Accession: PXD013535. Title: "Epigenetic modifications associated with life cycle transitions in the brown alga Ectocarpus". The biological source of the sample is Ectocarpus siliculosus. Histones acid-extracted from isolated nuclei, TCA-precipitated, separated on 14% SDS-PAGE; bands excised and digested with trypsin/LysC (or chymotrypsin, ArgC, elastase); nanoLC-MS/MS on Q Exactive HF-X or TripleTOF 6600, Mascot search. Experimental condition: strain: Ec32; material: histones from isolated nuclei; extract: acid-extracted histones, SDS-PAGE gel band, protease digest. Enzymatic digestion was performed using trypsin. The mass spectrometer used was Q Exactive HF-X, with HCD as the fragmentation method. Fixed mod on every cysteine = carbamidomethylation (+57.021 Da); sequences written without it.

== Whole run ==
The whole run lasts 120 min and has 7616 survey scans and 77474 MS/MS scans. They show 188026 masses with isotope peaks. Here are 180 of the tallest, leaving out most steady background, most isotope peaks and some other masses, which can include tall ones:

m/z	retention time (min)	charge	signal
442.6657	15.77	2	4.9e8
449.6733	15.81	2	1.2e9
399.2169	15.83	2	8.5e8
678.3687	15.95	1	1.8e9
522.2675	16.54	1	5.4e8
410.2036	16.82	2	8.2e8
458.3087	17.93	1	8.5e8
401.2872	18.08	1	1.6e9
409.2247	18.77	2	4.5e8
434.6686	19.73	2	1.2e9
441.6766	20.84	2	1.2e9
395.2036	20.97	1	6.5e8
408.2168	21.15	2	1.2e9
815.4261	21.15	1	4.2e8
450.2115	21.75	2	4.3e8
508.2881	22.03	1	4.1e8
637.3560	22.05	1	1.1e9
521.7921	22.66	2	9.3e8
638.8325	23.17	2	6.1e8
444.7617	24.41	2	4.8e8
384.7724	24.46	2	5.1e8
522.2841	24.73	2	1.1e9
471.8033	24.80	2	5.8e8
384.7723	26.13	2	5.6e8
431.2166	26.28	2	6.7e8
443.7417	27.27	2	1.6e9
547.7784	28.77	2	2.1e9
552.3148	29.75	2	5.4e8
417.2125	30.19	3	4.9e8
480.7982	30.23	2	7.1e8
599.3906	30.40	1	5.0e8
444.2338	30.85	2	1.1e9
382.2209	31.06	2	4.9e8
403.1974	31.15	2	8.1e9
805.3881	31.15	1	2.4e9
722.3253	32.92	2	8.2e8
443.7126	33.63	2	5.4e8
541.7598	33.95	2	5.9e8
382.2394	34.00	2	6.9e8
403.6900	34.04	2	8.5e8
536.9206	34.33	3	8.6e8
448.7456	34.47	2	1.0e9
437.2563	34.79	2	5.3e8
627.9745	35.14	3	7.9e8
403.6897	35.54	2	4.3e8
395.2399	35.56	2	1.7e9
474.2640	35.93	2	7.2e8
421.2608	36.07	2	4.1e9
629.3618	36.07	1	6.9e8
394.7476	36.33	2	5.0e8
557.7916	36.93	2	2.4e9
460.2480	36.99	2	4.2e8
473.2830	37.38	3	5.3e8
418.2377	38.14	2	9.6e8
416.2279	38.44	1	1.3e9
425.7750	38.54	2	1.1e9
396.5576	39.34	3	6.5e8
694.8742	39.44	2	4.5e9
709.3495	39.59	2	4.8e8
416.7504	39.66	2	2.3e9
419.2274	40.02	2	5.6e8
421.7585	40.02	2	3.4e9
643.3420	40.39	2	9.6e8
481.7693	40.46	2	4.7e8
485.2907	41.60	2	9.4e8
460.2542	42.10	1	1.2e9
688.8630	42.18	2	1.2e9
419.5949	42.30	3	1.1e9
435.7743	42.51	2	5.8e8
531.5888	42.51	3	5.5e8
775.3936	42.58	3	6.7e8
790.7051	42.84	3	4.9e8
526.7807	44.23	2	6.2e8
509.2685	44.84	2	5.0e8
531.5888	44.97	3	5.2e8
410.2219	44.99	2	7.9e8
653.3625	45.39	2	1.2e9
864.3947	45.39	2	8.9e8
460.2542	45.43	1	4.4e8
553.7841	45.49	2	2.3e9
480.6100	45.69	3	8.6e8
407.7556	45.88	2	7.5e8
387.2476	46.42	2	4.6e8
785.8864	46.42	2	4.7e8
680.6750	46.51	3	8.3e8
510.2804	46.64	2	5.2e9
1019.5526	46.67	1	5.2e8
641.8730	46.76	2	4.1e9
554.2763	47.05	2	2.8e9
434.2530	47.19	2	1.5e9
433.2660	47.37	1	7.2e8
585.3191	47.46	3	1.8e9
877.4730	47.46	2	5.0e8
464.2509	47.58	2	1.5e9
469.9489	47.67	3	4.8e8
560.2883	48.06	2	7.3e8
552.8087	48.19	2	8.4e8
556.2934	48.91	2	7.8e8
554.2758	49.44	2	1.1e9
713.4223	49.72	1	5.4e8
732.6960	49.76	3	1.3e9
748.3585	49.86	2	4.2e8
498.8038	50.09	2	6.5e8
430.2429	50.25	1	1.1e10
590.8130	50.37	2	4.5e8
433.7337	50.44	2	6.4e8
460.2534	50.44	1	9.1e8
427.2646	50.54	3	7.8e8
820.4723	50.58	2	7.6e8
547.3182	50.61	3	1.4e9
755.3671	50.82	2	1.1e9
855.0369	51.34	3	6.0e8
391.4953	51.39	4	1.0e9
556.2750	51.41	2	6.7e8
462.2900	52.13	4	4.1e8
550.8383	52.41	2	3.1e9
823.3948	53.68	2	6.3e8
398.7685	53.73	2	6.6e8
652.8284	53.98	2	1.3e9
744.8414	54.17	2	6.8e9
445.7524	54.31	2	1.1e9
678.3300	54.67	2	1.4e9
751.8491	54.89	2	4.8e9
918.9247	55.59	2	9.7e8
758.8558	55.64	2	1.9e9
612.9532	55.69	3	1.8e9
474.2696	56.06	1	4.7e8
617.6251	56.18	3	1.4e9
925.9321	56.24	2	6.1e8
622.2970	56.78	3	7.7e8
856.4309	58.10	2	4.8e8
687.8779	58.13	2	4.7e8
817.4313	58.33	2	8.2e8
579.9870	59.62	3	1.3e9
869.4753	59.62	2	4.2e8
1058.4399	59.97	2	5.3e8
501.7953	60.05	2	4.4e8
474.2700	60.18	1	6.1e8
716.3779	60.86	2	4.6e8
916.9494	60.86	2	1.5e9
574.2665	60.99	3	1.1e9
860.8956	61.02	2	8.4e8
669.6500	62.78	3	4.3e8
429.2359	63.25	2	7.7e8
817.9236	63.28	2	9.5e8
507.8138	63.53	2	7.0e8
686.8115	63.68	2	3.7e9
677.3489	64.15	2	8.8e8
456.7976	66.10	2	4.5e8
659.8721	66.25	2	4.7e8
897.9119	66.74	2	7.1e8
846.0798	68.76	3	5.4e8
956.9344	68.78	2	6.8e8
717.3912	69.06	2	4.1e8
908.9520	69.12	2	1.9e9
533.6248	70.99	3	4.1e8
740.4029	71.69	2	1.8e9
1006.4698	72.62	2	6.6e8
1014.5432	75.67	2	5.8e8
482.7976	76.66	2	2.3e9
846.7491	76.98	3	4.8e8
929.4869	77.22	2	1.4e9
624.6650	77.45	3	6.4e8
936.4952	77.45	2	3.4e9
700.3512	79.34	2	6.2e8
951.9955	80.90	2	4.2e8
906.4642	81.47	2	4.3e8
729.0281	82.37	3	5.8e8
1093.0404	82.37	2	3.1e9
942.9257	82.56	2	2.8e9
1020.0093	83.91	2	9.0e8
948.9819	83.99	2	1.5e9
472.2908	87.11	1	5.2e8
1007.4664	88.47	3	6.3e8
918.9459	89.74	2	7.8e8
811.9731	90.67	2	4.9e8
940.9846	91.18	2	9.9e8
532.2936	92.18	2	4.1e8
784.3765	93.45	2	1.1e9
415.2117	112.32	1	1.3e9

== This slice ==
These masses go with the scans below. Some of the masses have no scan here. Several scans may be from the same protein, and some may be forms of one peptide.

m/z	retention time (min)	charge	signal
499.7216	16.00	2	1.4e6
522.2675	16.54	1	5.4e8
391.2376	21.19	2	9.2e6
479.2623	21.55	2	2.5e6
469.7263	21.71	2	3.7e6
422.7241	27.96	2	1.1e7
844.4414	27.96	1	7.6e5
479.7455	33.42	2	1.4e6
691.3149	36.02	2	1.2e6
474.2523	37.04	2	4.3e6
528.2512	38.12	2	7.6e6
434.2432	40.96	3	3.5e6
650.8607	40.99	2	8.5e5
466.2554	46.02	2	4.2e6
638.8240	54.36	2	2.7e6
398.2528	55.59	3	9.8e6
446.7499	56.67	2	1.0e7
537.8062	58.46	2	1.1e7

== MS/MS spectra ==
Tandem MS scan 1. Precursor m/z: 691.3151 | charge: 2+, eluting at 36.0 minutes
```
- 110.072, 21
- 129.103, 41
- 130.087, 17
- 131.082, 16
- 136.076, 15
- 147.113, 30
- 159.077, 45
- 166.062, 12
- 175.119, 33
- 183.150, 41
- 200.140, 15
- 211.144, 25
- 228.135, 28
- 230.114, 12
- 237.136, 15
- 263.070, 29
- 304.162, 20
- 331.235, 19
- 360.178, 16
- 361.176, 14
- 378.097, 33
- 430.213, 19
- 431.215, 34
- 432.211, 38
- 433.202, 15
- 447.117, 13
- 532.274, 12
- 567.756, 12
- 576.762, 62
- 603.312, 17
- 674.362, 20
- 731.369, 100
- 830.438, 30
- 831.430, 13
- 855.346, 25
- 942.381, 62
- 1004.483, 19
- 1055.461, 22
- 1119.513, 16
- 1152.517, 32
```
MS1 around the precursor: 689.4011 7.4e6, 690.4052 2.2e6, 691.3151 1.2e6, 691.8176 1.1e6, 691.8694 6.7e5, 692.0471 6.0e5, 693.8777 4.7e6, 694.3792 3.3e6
Fragment matches:
y1	175.119
y2	304.162
y7	855.346
y8	942.381
y9	1055.461
y10	1152.517
y10^2+	576.762
b2	159.077
b3	230.114
y10-H2O^2+	567.756
a2	131.082
imm. Y	136.076
Plausible peptides:
  SAAPLSSGEDYER, confident

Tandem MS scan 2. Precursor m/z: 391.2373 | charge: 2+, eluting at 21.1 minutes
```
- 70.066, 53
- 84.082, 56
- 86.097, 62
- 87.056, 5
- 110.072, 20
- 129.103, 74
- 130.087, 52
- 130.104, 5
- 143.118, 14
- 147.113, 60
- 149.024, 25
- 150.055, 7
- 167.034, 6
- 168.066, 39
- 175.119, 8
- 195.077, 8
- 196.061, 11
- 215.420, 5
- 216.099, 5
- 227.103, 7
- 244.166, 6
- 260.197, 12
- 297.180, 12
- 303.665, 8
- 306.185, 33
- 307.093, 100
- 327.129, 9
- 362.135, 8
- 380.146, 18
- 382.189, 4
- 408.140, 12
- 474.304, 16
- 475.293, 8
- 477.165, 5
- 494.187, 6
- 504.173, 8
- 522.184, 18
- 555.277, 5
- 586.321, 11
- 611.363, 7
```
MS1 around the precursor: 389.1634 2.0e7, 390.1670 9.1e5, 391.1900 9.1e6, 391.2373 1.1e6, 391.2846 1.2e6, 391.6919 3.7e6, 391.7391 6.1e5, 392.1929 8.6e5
Fragment matches:
y1	175.119
y4	474.304
y5	611.363
y5^2+	306.185
y5-H2O^2+	297.180
a2	143.118
imm. L/I	86.097
imm. H	110.072
Plausible peptides:
  AVHSVLR, tentative

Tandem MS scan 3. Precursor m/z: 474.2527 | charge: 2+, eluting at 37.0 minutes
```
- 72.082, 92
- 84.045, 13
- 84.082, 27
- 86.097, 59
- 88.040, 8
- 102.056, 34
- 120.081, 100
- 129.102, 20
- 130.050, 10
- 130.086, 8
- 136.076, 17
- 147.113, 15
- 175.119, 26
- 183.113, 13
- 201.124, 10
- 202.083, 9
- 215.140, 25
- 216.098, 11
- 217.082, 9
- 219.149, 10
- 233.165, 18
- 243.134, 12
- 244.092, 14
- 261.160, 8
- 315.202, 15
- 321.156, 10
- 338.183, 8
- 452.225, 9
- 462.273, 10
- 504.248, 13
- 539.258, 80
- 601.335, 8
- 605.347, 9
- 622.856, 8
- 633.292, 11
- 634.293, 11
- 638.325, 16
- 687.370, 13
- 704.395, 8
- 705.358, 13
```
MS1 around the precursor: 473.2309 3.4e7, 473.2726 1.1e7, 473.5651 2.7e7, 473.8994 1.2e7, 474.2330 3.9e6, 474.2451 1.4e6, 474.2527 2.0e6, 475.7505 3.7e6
Fragment matches:
y1	175.119
y5	605.347
b2	244.092
a2	216.098
imm. V	72.082
imm. E-H2O	84.045
imm. L/I	86.097
imm. E	102.056
Plausible peptides:
  NEVAM(+15.99)VLR, fairly confident

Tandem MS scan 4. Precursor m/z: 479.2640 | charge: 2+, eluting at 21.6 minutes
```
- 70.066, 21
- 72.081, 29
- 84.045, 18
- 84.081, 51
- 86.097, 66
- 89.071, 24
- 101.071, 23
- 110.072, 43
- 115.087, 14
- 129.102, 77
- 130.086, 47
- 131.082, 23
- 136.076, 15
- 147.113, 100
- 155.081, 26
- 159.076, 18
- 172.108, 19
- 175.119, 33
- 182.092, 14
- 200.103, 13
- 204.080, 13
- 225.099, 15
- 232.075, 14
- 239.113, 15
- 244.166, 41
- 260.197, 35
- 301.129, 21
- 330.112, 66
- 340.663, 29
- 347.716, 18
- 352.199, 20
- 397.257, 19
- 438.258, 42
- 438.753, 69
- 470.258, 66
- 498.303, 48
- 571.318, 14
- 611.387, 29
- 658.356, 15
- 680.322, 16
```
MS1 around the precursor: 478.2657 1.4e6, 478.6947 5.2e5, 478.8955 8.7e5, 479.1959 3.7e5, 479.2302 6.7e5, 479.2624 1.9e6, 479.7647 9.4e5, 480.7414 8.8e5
Fragment matches:
y1	147.113
y2	260.197
y3	397.257
y4	498.303
y5	611.387
b2	200.103
y1-H2O	129.102
y1-NH3	130.086
b2-H2O	182.092
b3-NH3	330.112
b6-H2O	680.322
b6-H2O^2+	340.663
a1	101.071
a2	172.108
prec-H2O^2+	470.258
internal TH	239.113
internal ITH	352.199
imm. Q-NH3	84.045
imm. K-NH3	84.081
imm. L/I	86.097
imm. H	110.072
Plausible peptides:
  QAM(+15.99)ITHIK, confident

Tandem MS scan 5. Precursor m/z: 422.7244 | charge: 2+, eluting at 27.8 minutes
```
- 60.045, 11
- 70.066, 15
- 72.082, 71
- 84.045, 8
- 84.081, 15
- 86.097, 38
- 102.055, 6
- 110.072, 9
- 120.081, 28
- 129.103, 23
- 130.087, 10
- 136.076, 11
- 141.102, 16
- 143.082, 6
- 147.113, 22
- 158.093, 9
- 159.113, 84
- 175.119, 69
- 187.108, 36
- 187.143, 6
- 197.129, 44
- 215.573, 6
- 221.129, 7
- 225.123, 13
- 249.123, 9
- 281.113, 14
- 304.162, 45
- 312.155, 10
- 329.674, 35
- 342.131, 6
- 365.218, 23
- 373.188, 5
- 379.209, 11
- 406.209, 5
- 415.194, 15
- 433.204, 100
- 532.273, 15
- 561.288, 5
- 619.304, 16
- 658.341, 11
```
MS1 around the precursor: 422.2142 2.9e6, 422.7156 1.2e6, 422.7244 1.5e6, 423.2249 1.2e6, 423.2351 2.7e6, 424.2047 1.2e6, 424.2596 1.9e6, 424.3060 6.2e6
Fragment matches:
y1	147.113
y5	561.288
y6	658.341
y6^2+	329.674
y7^2+	373.188
b2	187.108
y1-H2O	129.103
y1-NH3	130.087
a2	159.113
internal PED	342.131
imm. S	60.045
imm. P	70.066
imm. V	72.082
imm. E-H2O	84.045
imm. K-NH3	84.081
imm. E	102.055
Plausible peptides:
  VSPEDVAK, confident

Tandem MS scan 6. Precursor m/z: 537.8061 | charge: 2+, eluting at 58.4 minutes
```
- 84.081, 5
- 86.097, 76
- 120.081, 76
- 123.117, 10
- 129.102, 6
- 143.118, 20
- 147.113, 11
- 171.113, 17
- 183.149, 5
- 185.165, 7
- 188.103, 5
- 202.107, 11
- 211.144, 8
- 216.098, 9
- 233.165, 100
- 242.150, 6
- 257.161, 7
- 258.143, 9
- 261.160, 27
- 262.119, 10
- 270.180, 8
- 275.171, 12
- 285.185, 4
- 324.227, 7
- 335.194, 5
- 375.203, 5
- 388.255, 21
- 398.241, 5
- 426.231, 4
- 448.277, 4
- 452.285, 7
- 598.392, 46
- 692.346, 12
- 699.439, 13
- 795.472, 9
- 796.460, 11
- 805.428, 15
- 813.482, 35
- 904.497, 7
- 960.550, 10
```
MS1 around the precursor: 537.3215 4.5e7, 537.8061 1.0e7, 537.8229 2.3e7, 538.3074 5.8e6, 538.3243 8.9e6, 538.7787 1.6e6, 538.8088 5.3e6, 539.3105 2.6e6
Fragment matches:
y1	147.113
y3	335.194
y4	448.277
y6	692.346
y7	805.428
y8	904.497
b2	171.113
b3	270.180
y1-H2O	129.102
a2	143.118
imm. K-NH3	84.081
imm. L/I	86.097
Plausible peptides:
  GLVLEDLSTK, confident
Another precursor seems to contribute: LFNTPILQK, 2+, precursor 537.32. Ions: b2 261.160, y2 275.171, b3 375.203, y3 388.255, y5 598.392, y6 699.439, y7 813.482, y8 960.550

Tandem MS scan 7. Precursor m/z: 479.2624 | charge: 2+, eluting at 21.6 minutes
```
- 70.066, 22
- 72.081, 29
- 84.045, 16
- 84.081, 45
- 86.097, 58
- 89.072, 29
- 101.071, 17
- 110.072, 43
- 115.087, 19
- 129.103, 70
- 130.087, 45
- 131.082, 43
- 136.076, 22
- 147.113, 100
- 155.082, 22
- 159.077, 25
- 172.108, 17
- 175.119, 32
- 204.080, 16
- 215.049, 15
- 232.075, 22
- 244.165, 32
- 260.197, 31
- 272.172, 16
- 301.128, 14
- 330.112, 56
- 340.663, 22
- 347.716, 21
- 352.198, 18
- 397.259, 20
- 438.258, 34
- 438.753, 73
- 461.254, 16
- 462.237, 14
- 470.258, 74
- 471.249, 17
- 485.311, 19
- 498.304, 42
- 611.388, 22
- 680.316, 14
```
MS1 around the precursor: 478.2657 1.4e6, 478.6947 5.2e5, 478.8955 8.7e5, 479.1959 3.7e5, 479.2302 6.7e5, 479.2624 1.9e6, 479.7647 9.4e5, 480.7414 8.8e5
Same precursor as scan 4 and at about the same time. Shared peaks include scan 4's y1, y2, y3, y4 and y5.
Fragment matches:
y1	147.113
y2	260.197
y3	397.259
y4	498.304
y5	611.388
y1-H2O	129.103
y1-NH3	130.087
b3-NH3	330.112
b6-H2O	680.316
b6-H2O^2+	340.663
a1	101.071
a2	172.108
prec-H2O^2+	470.258
internal ITH	352.198
imm. Q-NH3	84.045
imm. K-NH3	84.081
imm. L/I	86.097
imm. H	110.072
Plausible peptides:
  QAM(+15.99)ITHIK, confident

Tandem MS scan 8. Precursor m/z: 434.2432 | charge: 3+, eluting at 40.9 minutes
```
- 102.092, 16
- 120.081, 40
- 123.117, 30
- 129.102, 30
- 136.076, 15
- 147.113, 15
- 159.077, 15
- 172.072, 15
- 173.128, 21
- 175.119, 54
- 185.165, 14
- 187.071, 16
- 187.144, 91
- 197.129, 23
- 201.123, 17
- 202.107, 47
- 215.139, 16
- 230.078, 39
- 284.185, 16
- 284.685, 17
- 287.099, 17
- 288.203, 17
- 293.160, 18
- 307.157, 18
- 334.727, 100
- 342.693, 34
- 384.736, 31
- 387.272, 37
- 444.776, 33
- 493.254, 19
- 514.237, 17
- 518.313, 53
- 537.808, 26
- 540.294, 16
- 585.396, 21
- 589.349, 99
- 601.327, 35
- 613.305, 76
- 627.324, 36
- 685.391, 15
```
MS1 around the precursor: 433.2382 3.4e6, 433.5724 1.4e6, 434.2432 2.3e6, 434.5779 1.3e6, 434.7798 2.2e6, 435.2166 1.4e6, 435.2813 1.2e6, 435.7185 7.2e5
Fragment matches:
y1	175.119
y2	288.203
y3	387.272
y4	518.313
y5	589.349
y10^2+	601.327
b5	613.305
b5^2+	307.157
internal NRNE	514.237
Plausible peptides:
  VNRNEVAMVLR, confident

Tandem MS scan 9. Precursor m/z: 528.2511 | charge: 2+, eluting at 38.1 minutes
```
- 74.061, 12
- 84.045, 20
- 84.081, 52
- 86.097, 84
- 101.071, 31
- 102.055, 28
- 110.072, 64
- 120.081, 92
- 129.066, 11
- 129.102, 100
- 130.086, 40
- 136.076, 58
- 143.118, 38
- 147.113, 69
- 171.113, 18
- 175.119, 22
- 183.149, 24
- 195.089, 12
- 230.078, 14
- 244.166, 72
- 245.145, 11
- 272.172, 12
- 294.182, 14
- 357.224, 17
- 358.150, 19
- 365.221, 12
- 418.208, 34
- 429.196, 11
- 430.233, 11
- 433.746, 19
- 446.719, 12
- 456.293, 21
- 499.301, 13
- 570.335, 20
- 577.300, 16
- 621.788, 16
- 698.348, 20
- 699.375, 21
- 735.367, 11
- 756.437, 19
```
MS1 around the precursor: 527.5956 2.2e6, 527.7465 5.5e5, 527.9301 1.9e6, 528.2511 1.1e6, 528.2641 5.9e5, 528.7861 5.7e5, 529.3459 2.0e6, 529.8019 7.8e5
Fragment matches:
y1	147.113
y2	294.182
y3	365.221
y6	698.348
y7^2+	418.208
y8^2+	446.719
b3	358.150
y1-H2O	129.102
y1-NH3	130.086
imm. K-NH3	84.081
imm. H	110.072
imm. F	120.081
imm. Y	136.076
Plausible peptides:
  YGHAFDAFK, confident

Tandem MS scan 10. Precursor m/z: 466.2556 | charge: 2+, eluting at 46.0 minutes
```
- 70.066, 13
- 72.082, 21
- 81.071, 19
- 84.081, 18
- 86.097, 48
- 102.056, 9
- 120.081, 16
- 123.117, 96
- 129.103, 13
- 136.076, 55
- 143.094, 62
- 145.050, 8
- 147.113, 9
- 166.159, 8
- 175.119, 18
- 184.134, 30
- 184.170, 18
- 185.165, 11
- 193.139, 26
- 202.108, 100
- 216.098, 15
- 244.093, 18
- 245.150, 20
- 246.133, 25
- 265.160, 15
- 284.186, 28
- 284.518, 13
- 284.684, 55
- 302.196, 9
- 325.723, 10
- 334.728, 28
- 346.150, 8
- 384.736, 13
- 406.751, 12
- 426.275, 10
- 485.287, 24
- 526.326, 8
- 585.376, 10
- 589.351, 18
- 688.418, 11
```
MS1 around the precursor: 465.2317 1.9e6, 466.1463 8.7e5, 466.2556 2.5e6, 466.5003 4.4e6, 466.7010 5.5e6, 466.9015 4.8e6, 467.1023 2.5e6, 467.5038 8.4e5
Relative to scan 3, the neutral mass is about 15.99 Da lighter. Recurring here: that scan's b2 and y1. Moved by the same mass: that scan's y5 to 589.351.
Fragment matches:
y1	175.119
y5	589.351
y6	688.418
b2	244.093
a2	216.098
imm. V	72.082
imm. L/I	86.097
imm. E	102.056
Plausible peptides:
  NEVAMVLR, fairly confident

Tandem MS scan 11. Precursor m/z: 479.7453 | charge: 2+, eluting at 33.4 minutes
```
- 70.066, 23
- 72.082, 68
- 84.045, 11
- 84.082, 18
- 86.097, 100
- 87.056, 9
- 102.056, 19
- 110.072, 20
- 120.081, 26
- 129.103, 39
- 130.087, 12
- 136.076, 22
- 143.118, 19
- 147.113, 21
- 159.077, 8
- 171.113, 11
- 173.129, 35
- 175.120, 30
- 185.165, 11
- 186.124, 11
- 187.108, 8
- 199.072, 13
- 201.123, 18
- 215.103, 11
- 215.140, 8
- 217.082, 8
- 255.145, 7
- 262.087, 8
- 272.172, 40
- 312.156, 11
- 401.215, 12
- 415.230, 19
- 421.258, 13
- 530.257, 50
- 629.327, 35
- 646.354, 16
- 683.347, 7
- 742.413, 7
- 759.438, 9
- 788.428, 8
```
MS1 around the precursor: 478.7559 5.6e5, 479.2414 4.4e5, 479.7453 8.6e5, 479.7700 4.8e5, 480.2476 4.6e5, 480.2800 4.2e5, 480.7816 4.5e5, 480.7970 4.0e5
Fragment matches:
y1	175.120
y2	272.172
y3	401.215
y4	530.257
y5	629.327
y6	742.413
b2	217.082
y2-NH3	255.145
b2-H2O	199.072
b3-H2O	312.156
a1	102.056
internal SL-CO	173.129
internal SL	201.123
imm. P	70.066
imm. V	72.082
imm. E-H2O	84.045
imm. L/I	86.097
Plausible peptides:
  ESLVEEPR, confident

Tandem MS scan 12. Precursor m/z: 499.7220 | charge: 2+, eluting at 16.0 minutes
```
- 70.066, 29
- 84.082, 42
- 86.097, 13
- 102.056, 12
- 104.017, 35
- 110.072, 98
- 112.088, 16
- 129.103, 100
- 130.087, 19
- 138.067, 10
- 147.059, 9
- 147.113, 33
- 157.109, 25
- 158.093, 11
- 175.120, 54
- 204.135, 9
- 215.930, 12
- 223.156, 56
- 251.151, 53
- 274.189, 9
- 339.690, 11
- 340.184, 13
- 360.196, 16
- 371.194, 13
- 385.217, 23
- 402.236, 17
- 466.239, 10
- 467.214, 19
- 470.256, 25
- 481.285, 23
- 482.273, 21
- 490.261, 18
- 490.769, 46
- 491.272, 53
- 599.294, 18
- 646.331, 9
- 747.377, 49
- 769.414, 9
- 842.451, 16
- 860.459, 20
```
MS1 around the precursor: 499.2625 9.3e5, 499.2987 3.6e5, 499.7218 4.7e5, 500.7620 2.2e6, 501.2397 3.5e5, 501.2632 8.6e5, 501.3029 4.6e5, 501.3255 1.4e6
Fragment matches: no ion series assigned
Plausible peptides: unassigned

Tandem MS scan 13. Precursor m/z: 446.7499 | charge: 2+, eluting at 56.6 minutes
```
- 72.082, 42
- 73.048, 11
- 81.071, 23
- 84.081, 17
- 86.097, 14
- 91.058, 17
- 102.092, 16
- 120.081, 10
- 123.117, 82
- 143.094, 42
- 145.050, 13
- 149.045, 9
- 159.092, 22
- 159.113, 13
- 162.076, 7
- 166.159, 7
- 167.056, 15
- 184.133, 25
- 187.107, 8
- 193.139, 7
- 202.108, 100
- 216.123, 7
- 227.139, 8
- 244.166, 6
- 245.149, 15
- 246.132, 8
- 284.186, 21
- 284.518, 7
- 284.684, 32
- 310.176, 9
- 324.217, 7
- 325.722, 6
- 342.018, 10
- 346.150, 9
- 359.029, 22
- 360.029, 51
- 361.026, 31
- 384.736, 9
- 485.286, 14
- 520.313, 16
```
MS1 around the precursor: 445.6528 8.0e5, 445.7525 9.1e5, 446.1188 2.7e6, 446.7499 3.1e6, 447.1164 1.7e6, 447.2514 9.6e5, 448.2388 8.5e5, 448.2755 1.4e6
Fragment matches:
y2	310.176
y4	520.313
b2	187.107
a2	159.113
imm. V	72.082
imm. K-NH3	84.081
imm. L/I	86.097
imm. W	159.092
Plausible peptides:
  VSWPLYK, fairly confident

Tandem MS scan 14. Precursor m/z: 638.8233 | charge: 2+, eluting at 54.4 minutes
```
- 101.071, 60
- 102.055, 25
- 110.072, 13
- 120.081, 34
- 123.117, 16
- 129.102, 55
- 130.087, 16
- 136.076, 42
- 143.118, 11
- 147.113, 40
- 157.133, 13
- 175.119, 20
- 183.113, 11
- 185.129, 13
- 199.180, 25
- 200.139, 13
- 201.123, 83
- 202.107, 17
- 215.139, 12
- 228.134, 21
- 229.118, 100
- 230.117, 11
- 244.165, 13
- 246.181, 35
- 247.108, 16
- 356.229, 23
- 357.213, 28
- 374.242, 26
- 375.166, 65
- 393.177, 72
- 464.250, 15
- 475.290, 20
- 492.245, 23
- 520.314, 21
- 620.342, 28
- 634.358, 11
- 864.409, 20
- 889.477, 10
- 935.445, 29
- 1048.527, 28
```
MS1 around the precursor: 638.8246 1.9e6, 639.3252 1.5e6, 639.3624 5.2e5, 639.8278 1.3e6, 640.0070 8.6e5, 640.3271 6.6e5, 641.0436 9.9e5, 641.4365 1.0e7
Fragment matches:
y1	147.113
y4	520.314
y5	634.358
y7	864.409
y8	935.445
y9	1048.527
b2	229.118
y1-H2O	129.102
y1-NH3	130.087
a2	201.123
internal NPY	375.166
imm. E	102.055
imm. Y	136.076
Plausible peptides:
  VELADDNPYLK, confident

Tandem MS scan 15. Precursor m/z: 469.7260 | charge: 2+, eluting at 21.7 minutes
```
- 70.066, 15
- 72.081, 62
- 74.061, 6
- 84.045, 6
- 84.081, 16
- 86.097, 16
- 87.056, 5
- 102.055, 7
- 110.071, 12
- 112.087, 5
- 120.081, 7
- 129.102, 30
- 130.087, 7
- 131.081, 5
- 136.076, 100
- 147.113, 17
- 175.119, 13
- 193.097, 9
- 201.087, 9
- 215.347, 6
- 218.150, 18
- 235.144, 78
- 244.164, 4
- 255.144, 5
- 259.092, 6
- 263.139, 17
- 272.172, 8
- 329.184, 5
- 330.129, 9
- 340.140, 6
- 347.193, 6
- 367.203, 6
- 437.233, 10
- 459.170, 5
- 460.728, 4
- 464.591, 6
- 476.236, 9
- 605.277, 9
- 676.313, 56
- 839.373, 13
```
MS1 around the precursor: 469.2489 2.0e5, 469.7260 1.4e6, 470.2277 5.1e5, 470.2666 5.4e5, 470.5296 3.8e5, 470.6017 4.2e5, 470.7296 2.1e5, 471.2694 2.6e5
Fragment matches:
y1	147.113
y2	218.150
y3	347.193
y4	476.236
y5	605.277
y6	676.313
y7	839.373
b2	263.139
y1-H2O	129.102
y1-NH3	130.087
y3-H2O	329.184
a2	235.144
internal AE	201.087
internal EE	259.092
internal AEE	330.129
internal AEEE	459.170
imm. V	72.081
imm. E-H2O	84.045
imm. K-NH3	84.081
imm. E	102.055
imm. Y	136.076
Plausible peptides:
  VYAEEEAK, confident

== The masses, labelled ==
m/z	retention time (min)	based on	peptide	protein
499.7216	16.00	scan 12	unknown	-
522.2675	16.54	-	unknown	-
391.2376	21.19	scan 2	AVHSVLR (uncertain)	EIF2alpha, if the peptide is right
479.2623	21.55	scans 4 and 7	QAM(+15.99)ITHIK	EIF2alpha
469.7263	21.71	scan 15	VYAEEEAK	EIF2alpha
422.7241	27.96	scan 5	VSPEDVAK	EIF2alpha
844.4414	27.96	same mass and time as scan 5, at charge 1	VSPEDVAK	EIF2alpha
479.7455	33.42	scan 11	ESLVEEPR	Uncharacterized protein (D7G1P7)
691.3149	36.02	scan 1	SAAPLSSGEDYER	Uncharacterized protein (D7G1P7)
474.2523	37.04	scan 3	NEVAM(+15.99)VLR	EIF2alpha
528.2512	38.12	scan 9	YGHAFDAFK	EIF2alpha
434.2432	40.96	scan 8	VNRNEVAMVLR	EIF2alpha
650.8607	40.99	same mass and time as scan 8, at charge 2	VNRNEVAMVLR	EIF2alpha
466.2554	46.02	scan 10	NEVAMVLR	EIF2alpha
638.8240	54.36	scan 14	VELADDNPYLK	Uncharacterized protein (D7G1P7)
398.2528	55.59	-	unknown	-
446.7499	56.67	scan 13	VSWPLYK	EIF2alpha
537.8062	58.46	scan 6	GLVLEDLSTK	EIF2alpha

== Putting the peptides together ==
- Scans 1, 11 and 14: 3 peptides of Uncharacterized protein (Esi_0455_0006, D7G1P7). These scans cover residues 301-313 and 342-360 of its 771 residues.
- Scans 3, 4, 5, 6, 7, 8, 9, 10, 13 and 15: 8 peptides of Eukaryotic initiation factor 2 alpha subunit (EIF2alpha, D7FRM5). These scans cover residues 8-15, 80-90, 105-112, 135-151, 153-161 and 182-189 of its 234 residues. Scan 2 may belong here too.